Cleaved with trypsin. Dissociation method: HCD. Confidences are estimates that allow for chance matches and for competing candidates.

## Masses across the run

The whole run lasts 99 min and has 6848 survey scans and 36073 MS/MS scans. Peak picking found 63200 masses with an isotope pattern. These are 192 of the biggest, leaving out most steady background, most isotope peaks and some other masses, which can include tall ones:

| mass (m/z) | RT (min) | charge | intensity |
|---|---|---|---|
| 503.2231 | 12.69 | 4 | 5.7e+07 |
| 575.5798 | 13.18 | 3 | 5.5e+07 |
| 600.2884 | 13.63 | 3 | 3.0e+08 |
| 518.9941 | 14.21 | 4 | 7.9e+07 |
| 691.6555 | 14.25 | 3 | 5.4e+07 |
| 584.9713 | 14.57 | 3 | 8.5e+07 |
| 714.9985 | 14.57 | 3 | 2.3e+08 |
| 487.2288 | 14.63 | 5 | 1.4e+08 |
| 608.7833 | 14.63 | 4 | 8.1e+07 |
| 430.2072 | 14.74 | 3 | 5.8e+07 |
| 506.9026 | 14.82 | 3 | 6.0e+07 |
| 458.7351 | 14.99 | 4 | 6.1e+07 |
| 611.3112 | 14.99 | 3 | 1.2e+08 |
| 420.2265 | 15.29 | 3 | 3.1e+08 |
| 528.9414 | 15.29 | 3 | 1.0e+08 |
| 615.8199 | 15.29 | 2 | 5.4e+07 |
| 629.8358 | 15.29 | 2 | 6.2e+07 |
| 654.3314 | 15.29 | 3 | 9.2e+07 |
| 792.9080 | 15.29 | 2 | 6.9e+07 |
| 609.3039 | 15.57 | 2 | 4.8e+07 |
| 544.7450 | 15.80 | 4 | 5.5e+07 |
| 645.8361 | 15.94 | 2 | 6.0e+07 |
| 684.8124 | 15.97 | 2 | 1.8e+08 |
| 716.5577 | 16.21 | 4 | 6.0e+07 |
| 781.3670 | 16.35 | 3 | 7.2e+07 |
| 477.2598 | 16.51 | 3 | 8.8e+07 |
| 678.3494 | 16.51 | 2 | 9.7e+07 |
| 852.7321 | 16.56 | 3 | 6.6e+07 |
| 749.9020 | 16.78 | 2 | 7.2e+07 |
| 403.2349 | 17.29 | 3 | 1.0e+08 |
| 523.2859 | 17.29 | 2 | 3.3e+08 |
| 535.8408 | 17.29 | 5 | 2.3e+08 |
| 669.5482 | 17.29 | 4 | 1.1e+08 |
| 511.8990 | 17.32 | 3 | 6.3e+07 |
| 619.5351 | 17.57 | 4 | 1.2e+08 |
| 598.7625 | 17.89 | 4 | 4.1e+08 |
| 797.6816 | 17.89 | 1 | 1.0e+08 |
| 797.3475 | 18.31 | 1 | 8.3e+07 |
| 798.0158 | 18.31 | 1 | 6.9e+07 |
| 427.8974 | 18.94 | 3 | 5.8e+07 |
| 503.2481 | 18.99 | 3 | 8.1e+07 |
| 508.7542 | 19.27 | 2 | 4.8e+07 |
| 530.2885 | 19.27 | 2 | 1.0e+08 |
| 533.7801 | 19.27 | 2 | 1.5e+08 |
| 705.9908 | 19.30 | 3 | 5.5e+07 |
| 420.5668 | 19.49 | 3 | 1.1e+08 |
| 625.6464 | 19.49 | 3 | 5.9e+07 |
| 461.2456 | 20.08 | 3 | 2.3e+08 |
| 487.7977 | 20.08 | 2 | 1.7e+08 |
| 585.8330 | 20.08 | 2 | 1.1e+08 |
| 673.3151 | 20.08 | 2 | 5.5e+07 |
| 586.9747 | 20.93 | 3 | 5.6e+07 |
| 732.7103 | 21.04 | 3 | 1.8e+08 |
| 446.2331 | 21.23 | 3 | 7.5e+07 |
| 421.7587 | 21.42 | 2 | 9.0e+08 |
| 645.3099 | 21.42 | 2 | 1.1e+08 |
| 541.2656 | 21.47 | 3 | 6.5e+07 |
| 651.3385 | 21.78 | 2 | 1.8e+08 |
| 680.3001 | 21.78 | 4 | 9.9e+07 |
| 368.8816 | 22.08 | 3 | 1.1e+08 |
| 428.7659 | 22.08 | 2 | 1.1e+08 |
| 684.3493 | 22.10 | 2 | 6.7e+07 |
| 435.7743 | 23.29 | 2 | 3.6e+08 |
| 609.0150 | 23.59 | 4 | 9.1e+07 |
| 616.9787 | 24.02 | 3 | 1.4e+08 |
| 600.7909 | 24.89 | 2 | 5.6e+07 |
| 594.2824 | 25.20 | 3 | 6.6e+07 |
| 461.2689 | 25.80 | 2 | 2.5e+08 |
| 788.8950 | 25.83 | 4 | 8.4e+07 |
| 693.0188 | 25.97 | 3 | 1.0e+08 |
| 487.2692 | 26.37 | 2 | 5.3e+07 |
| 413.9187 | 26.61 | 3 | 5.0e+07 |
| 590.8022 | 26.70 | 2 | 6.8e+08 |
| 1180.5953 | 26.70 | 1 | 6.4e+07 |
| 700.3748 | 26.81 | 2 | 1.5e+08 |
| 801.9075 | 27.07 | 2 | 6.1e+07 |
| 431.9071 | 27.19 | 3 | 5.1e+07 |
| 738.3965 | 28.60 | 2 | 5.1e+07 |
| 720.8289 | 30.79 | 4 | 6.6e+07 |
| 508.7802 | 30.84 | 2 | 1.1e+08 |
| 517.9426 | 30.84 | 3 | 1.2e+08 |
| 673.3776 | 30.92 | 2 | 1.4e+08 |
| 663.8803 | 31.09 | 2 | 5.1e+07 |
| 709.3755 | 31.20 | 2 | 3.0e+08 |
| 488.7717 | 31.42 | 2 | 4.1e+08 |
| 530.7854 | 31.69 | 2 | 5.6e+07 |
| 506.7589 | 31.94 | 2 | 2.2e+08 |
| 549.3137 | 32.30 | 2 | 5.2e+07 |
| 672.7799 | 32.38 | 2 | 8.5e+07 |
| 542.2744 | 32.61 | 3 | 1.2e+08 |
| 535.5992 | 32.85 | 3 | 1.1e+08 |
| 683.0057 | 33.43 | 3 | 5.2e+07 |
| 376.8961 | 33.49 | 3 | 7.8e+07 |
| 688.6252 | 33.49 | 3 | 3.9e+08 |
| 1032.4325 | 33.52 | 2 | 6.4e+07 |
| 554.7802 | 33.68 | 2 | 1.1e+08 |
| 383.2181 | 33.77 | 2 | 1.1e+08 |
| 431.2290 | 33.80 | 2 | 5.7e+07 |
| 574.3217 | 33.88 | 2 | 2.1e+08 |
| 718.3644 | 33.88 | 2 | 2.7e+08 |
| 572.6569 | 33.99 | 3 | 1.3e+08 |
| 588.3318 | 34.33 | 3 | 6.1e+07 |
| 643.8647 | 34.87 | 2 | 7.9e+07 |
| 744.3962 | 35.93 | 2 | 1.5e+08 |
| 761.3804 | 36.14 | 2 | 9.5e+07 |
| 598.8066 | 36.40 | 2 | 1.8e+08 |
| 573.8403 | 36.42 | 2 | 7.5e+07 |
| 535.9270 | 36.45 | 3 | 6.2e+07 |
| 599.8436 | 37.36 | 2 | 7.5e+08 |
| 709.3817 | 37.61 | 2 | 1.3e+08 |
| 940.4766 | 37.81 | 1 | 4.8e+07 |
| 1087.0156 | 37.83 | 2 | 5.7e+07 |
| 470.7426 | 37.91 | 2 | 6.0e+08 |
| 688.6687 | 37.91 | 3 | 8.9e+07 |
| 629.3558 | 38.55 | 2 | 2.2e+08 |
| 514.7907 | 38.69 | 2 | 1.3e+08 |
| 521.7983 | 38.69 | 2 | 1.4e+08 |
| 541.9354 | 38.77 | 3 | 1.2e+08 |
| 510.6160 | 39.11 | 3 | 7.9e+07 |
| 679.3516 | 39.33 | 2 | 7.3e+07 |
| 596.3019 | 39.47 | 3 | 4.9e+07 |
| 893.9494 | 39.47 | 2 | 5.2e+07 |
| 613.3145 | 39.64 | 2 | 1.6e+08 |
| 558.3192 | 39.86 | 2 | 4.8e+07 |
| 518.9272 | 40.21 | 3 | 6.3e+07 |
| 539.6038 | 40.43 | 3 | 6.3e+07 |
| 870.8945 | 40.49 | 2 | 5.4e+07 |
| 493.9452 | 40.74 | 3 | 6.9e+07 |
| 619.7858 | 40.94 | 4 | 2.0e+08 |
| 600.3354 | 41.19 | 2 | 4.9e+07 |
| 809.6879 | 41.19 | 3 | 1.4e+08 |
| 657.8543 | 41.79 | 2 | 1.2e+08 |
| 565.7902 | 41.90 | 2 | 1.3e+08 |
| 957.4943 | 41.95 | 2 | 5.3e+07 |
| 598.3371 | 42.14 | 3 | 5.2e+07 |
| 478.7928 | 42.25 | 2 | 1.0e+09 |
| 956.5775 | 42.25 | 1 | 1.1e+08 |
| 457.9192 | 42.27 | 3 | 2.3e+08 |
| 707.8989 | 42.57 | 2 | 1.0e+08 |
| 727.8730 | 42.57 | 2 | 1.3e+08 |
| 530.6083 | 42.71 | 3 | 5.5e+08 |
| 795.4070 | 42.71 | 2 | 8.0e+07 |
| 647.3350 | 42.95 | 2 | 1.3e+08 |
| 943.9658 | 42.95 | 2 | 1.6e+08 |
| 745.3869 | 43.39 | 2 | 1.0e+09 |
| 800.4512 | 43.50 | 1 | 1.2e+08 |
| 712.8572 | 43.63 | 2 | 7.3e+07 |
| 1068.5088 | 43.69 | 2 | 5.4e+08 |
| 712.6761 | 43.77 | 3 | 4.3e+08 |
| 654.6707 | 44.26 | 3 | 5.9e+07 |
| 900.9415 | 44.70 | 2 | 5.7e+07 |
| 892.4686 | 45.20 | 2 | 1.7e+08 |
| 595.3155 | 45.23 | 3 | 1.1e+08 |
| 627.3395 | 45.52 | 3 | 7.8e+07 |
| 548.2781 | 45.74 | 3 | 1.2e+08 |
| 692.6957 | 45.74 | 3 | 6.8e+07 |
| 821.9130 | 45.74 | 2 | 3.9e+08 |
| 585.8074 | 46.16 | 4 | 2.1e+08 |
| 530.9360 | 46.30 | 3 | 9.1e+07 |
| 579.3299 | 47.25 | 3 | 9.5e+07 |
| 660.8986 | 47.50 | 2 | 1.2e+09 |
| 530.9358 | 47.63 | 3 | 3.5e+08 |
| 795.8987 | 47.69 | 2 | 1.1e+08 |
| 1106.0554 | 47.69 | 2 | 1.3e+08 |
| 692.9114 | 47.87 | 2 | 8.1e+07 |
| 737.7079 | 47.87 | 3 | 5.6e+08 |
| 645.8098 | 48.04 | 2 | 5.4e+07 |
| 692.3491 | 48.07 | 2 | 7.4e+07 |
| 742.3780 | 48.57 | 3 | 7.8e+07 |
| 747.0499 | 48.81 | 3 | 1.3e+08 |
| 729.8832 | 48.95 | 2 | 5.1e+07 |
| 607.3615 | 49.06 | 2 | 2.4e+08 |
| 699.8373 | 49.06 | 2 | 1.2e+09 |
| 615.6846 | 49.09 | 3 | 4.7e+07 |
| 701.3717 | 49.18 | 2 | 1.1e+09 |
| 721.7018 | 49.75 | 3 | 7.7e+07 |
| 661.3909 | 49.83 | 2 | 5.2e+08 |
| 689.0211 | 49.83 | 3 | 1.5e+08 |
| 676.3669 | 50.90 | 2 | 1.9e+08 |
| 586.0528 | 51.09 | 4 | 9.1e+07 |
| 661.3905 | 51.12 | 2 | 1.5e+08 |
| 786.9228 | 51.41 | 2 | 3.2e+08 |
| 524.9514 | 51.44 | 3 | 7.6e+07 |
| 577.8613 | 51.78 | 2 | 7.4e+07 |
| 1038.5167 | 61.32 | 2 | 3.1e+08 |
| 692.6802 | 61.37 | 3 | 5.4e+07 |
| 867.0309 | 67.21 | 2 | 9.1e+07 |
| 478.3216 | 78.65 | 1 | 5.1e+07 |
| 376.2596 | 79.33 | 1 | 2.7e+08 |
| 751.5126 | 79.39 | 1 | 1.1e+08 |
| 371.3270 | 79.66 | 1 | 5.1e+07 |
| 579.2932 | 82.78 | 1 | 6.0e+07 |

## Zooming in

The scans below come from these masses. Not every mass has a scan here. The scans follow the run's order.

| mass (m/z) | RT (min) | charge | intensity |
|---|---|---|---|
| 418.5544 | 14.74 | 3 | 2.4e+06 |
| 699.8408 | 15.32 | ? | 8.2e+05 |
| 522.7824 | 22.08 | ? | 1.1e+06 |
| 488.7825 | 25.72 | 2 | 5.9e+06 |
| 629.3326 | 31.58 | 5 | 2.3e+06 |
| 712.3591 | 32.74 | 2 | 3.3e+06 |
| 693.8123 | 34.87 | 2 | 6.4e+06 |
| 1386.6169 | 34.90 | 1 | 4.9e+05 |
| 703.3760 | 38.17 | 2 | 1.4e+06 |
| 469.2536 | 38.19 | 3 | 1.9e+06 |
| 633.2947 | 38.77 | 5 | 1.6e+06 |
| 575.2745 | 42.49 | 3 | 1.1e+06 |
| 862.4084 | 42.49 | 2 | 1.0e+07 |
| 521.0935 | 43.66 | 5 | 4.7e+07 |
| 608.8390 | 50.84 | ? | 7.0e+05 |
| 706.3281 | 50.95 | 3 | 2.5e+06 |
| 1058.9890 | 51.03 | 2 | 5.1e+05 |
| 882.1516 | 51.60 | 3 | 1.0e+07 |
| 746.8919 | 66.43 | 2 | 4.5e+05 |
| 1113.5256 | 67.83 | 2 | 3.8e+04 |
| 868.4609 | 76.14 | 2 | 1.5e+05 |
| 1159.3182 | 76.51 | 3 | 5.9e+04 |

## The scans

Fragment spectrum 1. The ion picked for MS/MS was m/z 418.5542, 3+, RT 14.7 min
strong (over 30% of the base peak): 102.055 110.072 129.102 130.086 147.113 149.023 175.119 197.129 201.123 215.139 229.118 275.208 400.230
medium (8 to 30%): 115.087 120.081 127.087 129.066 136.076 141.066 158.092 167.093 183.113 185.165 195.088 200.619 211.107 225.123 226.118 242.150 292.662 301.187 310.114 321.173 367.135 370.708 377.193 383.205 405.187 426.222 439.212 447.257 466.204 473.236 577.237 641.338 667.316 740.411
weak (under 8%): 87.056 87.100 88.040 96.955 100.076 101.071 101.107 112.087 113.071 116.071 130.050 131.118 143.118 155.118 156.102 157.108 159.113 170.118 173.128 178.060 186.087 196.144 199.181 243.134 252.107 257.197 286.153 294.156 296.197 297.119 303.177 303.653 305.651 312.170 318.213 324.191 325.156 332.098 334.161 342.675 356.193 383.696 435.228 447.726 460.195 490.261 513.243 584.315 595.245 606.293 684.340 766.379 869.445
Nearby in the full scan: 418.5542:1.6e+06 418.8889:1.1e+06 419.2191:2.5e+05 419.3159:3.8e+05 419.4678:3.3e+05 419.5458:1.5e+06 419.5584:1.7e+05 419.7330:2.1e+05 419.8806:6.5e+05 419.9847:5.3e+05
Putative IDs: unknown

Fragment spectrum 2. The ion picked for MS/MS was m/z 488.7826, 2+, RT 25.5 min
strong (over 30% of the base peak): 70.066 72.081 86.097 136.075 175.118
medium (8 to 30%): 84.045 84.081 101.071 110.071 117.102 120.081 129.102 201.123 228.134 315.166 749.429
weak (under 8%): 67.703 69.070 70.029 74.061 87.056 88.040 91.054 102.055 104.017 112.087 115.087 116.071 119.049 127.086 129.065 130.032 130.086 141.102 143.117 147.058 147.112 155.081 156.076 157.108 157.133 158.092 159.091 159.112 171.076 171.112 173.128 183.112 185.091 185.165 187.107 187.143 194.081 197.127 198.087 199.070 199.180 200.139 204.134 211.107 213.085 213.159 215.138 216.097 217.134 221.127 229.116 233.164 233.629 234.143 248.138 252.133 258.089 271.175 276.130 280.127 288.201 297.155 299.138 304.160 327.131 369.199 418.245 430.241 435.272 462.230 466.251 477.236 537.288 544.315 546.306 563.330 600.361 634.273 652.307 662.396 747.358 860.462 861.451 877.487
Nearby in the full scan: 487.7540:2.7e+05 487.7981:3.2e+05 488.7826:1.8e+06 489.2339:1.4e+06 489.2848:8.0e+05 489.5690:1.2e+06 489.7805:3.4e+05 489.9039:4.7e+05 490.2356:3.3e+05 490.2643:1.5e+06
Putative IDs:
  VQSVQFIR (0.99)
Peak identities: 72.081 is V immonium, 86.097 is L/I immonium, 175.118 is y1, 120.081 is F immonium, 749.429 is y6, 101.071 is Q immonium, 84.045 is Q-NH3 immonium, 228.134 is b2, 315.166 is b3, 211.107 is b2-NH3, 158.092 is y1-NH3, 563.330 is y4, 112.087 is R-NH3 immonium, 662.396 is y5, 187.107 is int. SV, 271.175 is y2-NH3, 435.272 is y3, 159.112 is int. SV-CO, 430.241 is y7-H2O++, 297.155 is b3-H2O, 860.462 is y7-NH3, 288.201 is y2, 546.306 is y4-NH3, 200.139 is a2, 198.087 is int. QS-H2O, 877.487 is y7, 418.245 is y3-NH3, 216.097 is int. QS, 462.230 is int. SVQF, 157.108 is y1-H2O

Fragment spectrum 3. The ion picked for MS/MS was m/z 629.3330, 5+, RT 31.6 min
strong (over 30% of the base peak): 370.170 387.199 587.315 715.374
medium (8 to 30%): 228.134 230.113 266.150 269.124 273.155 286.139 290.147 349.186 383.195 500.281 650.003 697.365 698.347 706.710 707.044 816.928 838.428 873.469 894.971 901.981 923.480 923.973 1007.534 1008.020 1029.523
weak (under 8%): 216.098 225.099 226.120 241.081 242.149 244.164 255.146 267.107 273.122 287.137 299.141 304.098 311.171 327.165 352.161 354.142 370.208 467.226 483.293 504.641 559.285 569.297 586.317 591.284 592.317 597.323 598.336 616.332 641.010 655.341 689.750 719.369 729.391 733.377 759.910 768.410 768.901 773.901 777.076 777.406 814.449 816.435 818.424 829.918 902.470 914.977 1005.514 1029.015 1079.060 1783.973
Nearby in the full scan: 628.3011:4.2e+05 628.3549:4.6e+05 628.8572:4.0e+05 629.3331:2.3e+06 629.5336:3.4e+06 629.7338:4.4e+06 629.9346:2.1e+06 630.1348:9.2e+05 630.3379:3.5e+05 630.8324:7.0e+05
Putative IDs:
  SGKPIGDIAGRGK(cam)ATQSHELGPNVQSLPDR (0.15)
  SGKPIGDIAGRGKATQSH(cam)ELGPNVQSLPDR (0.10)
Peak identities (best match): 587.315 is y5, 387.199 is y3, 370.170 is y3-NH3, 715.374 is y6, 500.281 is y4, 698.347 is y6-NH3, 273.155 is b3, 707.044 is b21+++ iso1, 349.186 is y6-H2O++, 383.195 is int. PIGD, 269.124 is int. GPN, 697.365 is y6-H2O, 1007.534 is y9-H2O, 650.003 is b19+++, 706.710 is b21+++, 290.147 is y2, 228.134 is int. VQ, 286.139 is int. IGD, 230.113 is int. TQ, 829.918 is y15-H2O++, 311.171 is int. PNV, 777.406 is b23+++ iso1, 255.146 is b3-H2O, 273.122 is y2-NH3, 216.098 is int. QS, 655.341 is b7, 242.149 is b5++, 569.297 is y5-H2O, 354.142 is int. SHE, 267.107 is int. HE, 225.099 is int. SH, 370.208 is b4, 814.449 is y7, 777.076 is b23+++, 467.226 is int. SHEL, 483.293 is b5

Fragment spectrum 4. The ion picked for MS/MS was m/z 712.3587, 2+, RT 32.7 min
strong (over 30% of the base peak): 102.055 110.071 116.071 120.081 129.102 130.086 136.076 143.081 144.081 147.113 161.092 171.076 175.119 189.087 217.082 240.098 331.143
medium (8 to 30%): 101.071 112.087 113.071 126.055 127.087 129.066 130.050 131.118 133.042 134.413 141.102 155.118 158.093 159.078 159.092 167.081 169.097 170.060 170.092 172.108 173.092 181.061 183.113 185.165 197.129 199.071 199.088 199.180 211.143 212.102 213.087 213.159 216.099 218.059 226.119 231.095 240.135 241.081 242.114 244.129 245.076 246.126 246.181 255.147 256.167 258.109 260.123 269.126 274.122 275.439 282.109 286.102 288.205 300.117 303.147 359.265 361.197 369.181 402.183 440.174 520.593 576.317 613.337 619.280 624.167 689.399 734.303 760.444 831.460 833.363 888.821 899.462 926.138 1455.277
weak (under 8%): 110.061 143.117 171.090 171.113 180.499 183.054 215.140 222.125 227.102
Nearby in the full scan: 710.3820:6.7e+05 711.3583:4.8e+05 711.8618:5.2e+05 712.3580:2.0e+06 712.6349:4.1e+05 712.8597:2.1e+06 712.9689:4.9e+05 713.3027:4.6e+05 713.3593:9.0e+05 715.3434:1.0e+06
Putative IDs:
  STSESTAALGC(cam)LVK (0.98)
Peak identities: 171.076 is b2-H2O, 129.102 is y1-H2O, 102.055 is E immonium, 189.087 is b2, 161.092 is a2, 130.086 is y1-NH3, 147.113 is y1, 258.109 is b3-H2O, 576.317 is y5, 246.181 is y2, 760.444 is y7, 689.399 is y6, 359.265 is y3, 133.042 is C(cam) immonium

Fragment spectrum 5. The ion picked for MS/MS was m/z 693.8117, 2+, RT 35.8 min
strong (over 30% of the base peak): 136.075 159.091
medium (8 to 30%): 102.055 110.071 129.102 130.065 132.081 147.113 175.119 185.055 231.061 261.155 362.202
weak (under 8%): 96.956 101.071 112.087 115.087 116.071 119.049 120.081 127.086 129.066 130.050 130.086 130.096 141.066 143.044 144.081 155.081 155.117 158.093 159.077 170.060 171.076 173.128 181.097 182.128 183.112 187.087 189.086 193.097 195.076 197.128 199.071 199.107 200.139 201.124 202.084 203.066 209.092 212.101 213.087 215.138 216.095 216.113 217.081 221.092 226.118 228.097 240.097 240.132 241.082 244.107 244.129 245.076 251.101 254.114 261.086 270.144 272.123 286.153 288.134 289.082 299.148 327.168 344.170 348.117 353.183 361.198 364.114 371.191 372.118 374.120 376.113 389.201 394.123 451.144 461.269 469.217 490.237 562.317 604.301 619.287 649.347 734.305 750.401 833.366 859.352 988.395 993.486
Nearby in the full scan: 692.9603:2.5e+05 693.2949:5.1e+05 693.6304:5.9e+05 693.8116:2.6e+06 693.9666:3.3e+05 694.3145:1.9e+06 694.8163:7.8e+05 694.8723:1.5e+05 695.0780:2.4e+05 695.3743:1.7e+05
Putative IDs:
  DDYGWTSTVTNK (0.99)
Peak identities: 136.075 is Y immonium, 159.091 is W immonium, 129.102 is y1-H2O, 362.202 is y3, 261.155 is y2, 147.113 is y1, 231.061 is b2, 203.066 is a2, 750.401 is y7, 183.112 is int. TV-H2O, 201.124 is int. TV, 130.086 is y1-NH3, 244.107 is int. GW, 649.347 is y6, 171.076 is int. TS-H2O, 461.269 is y4, 173.128 is int. TV-CO, 244.129 is y2-NH3, 221.092 is int. YG, 189.086 is int. TS, 288.134 is int. WT, 216.113 is int. GW-CO, 451.144 is b4, 394.123 is b3, 376.113 is b3-H2O, 389.201 is int. TSTV, 562.317 is y5, 193.097 is int. YG-CO

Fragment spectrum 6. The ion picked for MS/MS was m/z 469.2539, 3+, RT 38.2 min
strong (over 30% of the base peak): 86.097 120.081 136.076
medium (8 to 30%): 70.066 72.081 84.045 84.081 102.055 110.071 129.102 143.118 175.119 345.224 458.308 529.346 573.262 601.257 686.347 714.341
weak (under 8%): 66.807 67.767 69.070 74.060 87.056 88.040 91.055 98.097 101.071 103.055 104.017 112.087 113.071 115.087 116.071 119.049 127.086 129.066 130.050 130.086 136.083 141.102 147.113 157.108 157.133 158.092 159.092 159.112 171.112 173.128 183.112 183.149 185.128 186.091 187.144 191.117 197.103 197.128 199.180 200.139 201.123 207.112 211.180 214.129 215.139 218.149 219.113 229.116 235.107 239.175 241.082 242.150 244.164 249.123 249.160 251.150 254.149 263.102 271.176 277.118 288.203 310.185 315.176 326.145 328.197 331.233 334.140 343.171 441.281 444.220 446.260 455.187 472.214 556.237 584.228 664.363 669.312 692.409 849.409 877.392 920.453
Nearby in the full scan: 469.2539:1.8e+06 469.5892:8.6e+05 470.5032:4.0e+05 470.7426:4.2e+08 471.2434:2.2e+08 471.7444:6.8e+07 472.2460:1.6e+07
Putative IDs:
  RGEEELYALGIR (0.99)
Peak identities: 86.097 is L/I immonium, 136.076 is Y immonium, 601.257 is b5, 175.119 is y1, 345.224 is y3, 529.346 is y5, 102.055 is E immonium, 573.262 is a5, 84.045 is E-H2O immonium, 458.308 is y4, 143.118 is int. LG-CO, 714.341 is b6, 686.347 is a6, 158.092 is y1-NH3, 472.214 is b4, 692.409 is y6, 157.133 is int. AL-CO, 171.112 is int. LG, 207.112 is int. YA-CO, 328.197 is y3-NH3, 444.220 is a4, 185.128 is int. AL, 343.171 is b3, 112.087 is R-NH3 immonium, 242.150 is int. ALG, 271.176 is y2-NH3, 235.107 is int. YA, 455.187 is b4-NH3, 288.203 is y2, 157.108 is y1-H2O, 441.281 is y4-NH3, 584.228 is b5-NH3, 326.145 is b3-NH3, 197.103 is b2-NH3, 315.176 is a3, 214.129 is b2

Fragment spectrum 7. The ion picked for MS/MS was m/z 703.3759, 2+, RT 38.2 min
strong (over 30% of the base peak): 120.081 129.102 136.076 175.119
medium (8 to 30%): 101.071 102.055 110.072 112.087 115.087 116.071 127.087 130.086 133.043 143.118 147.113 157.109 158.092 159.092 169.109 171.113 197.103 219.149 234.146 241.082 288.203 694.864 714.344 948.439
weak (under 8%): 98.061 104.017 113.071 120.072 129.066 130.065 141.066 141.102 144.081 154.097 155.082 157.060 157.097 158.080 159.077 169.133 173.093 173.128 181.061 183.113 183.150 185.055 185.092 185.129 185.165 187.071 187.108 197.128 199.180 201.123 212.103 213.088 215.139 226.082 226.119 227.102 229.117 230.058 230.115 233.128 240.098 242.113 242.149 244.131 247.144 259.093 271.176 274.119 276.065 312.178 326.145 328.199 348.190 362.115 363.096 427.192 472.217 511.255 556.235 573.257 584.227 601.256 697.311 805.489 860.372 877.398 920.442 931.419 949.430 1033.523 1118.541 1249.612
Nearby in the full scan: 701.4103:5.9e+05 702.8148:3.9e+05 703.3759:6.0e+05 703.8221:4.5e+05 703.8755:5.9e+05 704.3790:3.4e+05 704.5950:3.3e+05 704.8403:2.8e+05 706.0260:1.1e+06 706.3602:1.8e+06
The same neutral mass as scan 6, in a different charge state and at about the same time. The peaks in common include scan 6's b4, b5, b6, y1 and y2.
Putative IDs:
  RGEEELYALGIR (0.99)
Peak identities: 175.119 is y1, 136.076 is Y immonium, 158.092 is y1-NH3, 102.055 is E immonium, 112.087 is R-NH3 immonium, 694.864 is precursor-NH3++, 948.439 is b8, 714.344 is b6, 197.103 is b2-NH3, 157.109 is y1-H2O, 288.203 is y2, 601.256 is b5, 328.199 is y3-NH3, 584.227 is b5-NH3, 271.176 is y2-NH3, 348.190 is int. LYA, 326.145 is b3-NH3, 242.149 is int. ALG, 697.311 is b6-NH3, 877.398 is b7, 860.372 is b7-NH3, 931.419 is b8-NH3, 920.442 is a8, 1118.541 is b10, 472.217 is b4, 573.257 is a5, 805.489 is y7

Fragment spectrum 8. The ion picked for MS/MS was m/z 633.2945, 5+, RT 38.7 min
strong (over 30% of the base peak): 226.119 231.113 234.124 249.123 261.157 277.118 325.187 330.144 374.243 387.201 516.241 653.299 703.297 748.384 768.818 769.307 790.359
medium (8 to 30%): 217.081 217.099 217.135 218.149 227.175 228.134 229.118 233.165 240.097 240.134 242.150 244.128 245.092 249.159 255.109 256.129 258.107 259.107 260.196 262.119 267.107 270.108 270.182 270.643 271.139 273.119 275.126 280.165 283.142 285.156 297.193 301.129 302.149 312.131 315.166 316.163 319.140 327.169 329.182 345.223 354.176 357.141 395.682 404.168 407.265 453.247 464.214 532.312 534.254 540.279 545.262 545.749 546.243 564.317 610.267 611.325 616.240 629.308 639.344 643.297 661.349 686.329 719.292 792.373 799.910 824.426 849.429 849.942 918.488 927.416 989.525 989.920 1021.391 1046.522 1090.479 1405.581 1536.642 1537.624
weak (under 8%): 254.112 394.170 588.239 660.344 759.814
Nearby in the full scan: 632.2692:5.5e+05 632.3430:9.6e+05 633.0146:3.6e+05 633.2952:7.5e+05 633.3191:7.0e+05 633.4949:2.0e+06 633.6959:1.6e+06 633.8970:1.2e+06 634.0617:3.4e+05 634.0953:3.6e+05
Putative IDs:
  NVTPQVQGVNFGGTNIMGEEYHHHEPDR (0.99)
Peak identities: 387.201 is y3, 653.299 is y5, 790.359 is y6, 768.818 is y12++, 703.297 is y11++, 516.241 is y4, 325.187 is int. PQV, 315.166 is b3, 927.416 is y7, 1405.581 is y11, 262.119 is int. FGG, 1536.642 is y12, 327.169 is int. TPQ, 271.139 is int. GVN, 453.247 is int. PQVQ, 540.279 is b5, 824.426 is b8, 329.182 is int. TNI, 1090.479 is y8, 464.214 is y7++, 319.140 is int. NFG, 395.682 is y6++, 273.119 is y2-NH3, 285.156 is int. VQG, 545.749 is y8++, 639.344 is b6, 610.267 is y9++, 989.920 is y17++, 404.168 is int. HHE, 759.814 is y12-H2O++

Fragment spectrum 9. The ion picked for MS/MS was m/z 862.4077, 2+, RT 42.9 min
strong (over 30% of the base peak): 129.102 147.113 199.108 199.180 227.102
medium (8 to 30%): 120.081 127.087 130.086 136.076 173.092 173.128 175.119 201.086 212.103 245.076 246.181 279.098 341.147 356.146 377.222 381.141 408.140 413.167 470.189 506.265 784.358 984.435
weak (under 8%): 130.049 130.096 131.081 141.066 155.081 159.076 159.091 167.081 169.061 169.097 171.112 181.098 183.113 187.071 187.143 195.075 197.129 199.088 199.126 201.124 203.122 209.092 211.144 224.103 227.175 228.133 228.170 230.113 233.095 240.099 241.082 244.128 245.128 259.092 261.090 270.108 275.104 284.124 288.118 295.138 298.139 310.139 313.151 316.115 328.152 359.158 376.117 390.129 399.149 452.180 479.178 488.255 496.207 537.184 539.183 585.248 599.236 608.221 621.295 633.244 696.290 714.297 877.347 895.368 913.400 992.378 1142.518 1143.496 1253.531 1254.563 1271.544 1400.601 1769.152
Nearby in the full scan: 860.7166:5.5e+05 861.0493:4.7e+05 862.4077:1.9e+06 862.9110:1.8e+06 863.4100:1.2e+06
Putative IDs:
  LLPEEGTAEYDEMVK (0.99)
Peak identities: 147.113 is y1, 199.180 is a2, 129.102 is y1-H2O, 136.076 is Y immonium, 130.086 is y1-NH3, 356.146 is int. PEE, 246.181 is y2, 408.140 is int. EYD, 377.222 is y3, 506.265 is y4, 784.358 is y6, 212.103 is int. GTA-H2O, 413.167 is int. PEEG, 984.435 is y8, 376.117 is int. DEM, 621.295 is y5, 270.108 is int. EGT-H2O, 913.400 is y7, 227.175 is b2, 1271.544 is y11, 390.129 is int. EYD-H2O, 488.255 is y4-H2O, 1142.518 is y10, 230.113 is int. GTA, 1253.531 is y11-H2O, 288.118 is int. EGT, 359.158 is int. EGTA, 479.178 is int. AEYD, 1400.601 is y12, 537.184 is int. EYDE, 316.115 is int. EEG, 228.170 is y2-H2O, 539.183 is int. YDEM, 585.248 is int. PEEGTA

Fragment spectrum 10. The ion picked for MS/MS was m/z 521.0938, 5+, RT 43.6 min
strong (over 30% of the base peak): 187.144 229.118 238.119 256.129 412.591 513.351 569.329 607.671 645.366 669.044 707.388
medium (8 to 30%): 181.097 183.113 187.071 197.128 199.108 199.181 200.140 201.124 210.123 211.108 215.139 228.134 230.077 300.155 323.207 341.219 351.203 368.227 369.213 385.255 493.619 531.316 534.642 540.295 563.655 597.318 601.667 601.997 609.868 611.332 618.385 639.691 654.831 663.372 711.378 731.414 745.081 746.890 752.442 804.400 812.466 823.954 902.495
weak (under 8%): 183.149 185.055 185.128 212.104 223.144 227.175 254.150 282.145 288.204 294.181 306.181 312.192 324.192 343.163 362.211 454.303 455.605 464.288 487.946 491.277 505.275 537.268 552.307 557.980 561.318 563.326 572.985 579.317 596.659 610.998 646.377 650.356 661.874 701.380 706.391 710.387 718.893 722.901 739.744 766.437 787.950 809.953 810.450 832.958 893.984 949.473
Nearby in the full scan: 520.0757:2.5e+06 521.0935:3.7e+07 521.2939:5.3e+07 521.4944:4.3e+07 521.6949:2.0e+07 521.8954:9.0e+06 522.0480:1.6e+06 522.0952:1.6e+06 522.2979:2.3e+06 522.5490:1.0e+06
Putative IDs: unidentified

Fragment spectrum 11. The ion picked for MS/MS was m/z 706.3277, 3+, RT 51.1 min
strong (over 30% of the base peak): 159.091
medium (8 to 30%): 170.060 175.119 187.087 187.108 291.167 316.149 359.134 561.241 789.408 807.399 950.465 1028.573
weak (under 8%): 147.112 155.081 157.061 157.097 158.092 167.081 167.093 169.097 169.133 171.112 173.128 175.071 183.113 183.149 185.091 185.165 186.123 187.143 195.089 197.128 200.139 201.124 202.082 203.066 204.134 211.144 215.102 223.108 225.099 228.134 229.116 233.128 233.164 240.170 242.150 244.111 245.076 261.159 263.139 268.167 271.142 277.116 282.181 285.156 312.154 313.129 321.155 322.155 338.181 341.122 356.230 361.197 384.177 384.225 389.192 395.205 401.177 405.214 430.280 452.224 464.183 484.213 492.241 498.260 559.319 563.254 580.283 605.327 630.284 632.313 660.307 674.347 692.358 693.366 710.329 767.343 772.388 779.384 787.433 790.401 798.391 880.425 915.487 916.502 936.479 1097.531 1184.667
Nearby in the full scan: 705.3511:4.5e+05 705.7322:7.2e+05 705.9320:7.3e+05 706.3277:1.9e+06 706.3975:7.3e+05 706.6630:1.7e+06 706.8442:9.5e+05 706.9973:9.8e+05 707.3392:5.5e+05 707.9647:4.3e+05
Putative IDs:
  DGWYPPGHGDVFPSLSNSGK (0.99)
Peak identities: 159.091 is W immonium, 187.108 is y2-NH3, 789.408 is y8, 359.134 is b3, 291.167 is y3, 561.241 is int. PPGHGD, 204.134 is y2, 492.241 is y5, 147.112 is y1, 186.123 is y2-H2O, 674.347 is y7-H2O, 798.391 is y16++, 405.214 is y4, 692.358 is y7, 341.122 is b3-H2O, 563.254 is int. PGHGDV, 395.205 is y8++, 484.213 is b9++, 936.479 is y9, 389.192 is int. PPGH, 605.327 is y6, 772.388 is y8-NH3
Another precursor seems to contribute: GGIGVIQIDEAALR [z=2] - 175.119 is y1, 228.134 is b3, 285.156 is b4, 384.225 is b5, 559.319 is y5, 787.433 is y7, 915.487 is y8, 1028.573 is y9, 1184.667 is y11

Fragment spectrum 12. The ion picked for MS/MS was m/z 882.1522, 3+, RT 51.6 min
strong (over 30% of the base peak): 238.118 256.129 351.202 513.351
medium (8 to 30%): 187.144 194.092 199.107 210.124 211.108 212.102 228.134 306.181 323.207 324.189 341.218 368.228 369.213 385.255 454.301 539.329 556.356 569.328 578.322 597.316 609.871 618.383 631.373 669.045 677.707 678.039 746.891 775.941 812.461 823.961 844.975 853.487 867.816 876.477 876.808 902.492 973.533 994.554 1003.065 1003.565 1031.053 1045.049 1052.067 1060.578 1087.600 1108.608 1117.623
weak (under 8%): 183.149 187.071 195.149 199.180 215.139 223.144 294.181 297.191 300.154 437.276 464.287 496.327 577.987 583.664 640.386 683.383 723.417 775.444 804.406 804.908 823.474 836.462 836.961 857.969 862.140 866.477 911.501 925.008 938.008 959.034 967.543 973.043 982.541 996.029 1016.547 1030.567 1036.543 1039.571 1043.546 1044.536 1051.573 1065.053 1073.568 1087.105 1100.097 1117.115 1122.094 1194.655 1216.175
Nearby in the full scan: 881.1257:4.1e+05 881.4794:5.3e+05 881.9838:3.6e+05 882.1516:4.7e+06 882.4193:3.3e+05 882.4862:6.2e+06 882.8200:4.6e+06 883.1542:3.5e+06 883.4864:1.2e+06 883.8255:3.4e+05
Putative IDs:
  GPTLLE(cam)ALDQINEPKRPSDKPLR (0.15)
  GPTLLEALD(cam)QINEPKRPSDKPLR (0.10)
  GPTLLEALDQINEPK(cam)RPSDKPLR (0.05)
Peak identities (best match): 256.129 is b3, 513.351 is y4, 238.118 is b3-H2O, 351.202 is b4-H2O, 341.218 is a4, 876.808 is precursor-NH3+++ iso1, 369.213 is b4, 228.134 is a3, 385.255 is y3, 876.477 is precursor-NH3+++, 775.941 is y13++ iso1, 812.461 is y7, 368.228 is y3-NH3, 306.181 is y5-NH3++, 464.287 is b5-H2O, 775.444 is y13++, 300.154 is int. ALD, 1073.568 is y18-NH3++, 1122.094 is b20-NH3++, 496.327 is y4-NH3

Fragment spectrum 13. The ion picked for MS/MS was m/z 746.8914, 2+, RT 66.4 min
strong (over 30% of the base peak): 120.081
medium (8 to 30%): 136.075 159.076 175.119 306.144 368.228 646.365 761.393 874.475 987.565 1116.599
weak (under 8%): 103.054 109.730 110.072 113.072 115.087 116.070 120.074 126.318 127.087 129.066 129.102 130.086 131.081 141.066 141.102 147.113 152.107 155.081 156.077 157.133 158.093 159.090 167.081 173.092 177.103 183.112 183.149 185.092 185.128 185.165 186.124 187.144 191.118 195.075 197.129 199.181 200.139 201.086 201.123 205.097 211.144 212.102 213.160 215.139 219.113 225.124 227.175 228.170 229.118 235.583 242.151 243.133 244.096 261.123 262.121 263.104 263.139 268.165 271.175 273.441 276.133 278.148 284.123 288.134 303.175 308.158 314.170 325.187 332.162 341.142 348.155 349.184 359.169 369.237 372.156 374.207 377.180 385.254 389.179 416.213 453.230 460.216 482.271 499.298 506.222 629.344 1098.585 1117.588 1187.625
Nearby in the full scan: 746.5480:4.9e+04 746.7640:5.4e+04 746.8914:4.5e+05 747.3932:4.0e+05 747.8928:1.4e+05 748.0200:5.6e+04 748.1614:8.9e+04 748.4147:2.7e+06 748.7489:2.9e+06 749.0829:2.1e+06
Putative IDs:
  TGFAELIDFNPIR (0.99)
Peak identities: 120.081 is F immonium, 646.365 is y5, 175.119 is y1, 874.475 is y7, 306.144 is b3, 761.393 is y6, 368.228 is y3-NH3, 987.565 is y8, 1116.599 is y9, 159.076 is b2, 385.254 is y3, 201.086 is int. AE, 1187.625 is y10, 219.113 is int. FA, 211.144 is int. PI, 215.139 is int. EL-CO, 348.155 is int. FAE, 377.180 is b4, 482.271 is y4-NH3, 205.097 is int. GF, 314.170 is int. AEL, 229.118 is int. ID, 499.298 is y4, 183.149 is int. PI-CO, 243.133 is int. EL, 177.103 is int. GF-CO, 191.118 is int. FA-CO, 131.081 is a2, 288.134 is b3-H2O, 276.133 is int. GFA, 158.093 is y1-NH3, 359.169 is b4-H2O, 506.222 is b5, 212.102 is int. NP, 349.184 is a4, 225.124 is int. EL-H2O, 199.181 is int. LI-CO, 278.148 is a3, 227.175 is int. LI, 201.123 is int. ID-CO, 629.344 is y5-NH3, 1098.585 is y9-H2O, 325.187 is int. NPI, 173.092 is int. AE-CO, 271.175 is y2-NH3, 141.066 is b2-H2O

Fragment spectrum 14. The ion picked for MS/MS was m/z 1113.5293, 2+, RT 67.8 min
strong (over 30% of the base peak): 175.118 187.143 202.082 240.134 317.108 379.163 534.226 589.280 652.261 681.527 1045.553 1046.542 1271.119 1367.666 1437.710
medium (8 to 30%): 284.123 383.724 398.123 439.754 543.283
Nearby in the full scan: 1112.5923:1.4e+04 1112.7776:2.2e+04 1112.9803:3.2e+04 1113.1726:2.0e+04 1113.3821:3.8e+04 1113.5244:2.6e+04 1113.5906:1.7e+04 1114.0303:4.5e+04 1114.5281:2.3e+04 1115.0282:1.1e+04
Putative IDs:
  NSDIIDMASYAPLFVNANDR (0.90)
Peak identities: 202.082 is b2, 317.108 is b3, 175.118 is y1, 1045.553 is y9, 1437.710 is y13, 543.283 is b5

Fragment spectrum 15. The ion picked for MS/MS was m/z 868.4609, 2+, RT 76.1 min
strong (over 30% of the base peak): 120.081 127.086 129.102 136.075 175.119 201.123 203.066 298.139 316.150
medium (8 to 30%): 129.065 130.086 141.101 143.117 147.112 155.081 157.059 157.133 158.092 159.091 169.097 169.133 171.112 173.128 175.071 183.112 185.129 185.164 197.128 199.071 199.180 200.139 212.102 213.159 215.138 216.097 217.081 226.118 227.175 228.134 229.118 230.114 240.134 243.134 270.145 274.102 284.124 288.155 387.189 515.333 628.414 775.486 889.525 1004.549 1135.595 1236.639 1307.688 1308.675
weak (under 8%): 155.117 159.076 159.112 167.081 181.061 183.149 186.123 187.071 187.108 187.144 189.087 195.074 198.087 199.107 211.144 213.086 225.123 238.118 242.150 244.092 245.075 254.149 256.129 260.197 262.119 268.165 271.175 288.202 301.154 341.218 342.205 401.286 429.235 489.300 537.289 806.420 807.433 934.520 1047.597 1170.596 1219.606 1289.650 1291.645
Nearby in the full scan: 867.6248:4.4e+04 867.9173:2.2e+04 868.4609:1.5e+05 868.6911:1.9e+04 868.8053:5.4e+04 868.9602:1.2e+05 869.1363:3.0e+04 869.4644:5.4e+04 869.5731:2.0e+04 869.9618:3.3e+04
Putative IDs:
  SDILATMDNFLNLLR (0.90)
Peak identities: 120.081 is F immonium, 175.119 is y1, 316.150 is b3, 298.139 is b3-H2O, 203.066 is b2, 1236.639 is y10, 889.525 is y7, 1307.688 is y11, 1004.549 is y8, 1135.595 is y9, 158.092 is y1-NH3, 628.414 is y5, 515.333 is y4, 775.486 is y6, 288.155 is a3, 175.071 is a2, 429.235 is b4, 401.286 is y3, 288.202 is y2, 1289.650 is y11-H2O, 341.218 is int. LNL, 271.175 is y2-NH3, 342.205 is int. DIL, 1219.606 is y10-NH3

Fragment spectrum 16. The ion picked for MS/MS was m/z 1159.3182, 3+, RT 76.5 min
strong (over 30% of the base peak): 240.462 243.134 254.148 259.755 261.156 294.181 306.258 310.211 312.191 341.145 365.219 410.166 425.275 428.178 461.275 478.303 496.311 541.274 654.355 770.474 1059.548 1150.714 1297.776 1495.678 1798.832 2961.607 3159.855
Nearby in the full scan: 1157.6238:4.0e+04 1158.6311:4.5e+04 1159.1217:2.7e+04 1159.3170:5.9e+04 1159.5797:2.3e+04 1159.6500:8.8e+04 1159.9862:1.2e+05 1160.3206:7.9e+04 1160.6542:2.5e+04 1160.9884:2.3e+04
Putative IDs:
  IAPTILLDVPQDSLIMSEEIFGPLLPIVTVNK (0.60)
Peak identities: 770.474 is y7, 1297.776 is y12, 261.156 is y2, 312.191 is int. PTI, 310.211 is int. PIV, 425.275 is int. PTIL, 341.145 is int. PQD, 1150.714 is y11, 478.303 is b5-H2O, 294.181 is int. PTI-H2O, 365.219 is b4-H2O, 461.275 is y4, 428.178 is int. PQDS, 496.311 is b5

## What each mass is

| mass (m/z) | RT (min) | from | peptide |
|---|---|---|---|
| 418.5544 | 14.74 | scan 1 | unknown |
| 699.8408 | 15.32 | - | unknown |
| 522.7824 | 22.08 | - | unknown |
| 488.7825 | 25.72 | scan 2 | VQSVQFIR |
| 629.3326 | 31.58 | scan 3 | SGKPIGDIAGRGK(cam)ATQSHELGPNVQSLPDR (only a guess) |
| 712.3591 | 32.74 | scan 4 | STSESTAALGC(cam)LVK |
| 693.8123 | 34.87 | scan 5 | DDYGWTSTVTNK |
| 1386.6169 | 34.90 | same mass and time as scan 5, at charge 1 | DDYGWTSTVTNK |
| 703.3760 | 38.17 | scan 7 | RGEEELYALGIR |
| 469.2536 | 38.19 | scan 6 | RGEEELYALGIR |
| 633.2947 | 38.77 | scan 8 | NVTPQVQGVNFGGTNIMGEEYHHHEPDR |
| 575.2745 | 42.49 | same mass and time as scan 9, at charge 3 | LLPEEGTAEYDEMVK |
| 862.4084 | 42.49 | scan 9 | LLPEEGTAEYDEMVK |
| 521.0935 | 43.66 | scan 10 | unknown |
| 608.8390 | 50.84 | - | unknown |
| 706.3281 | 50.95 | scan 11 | DGWYPPGHGDVFPSLSNSGK |
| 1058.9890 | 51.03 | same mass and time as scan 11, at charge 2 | DGWYPPGHGDVFPSLSNSGK |
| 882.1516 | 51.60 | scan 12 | GPTLLE(cam)ALDQINEPKRPSDKPLR (only a guess) |
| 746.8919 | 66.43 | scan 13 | TGFAELIDFNPIR |
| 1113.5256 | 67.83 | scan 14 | NSDIIDMASYAPLFVNANDR |
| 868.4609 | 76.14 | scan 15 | SDILATMDNFLNLLR |
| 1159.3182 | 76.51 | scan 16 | IAPTILLDVPQDSLIMSEEIFGPLLPIVTVNK (uncertain) |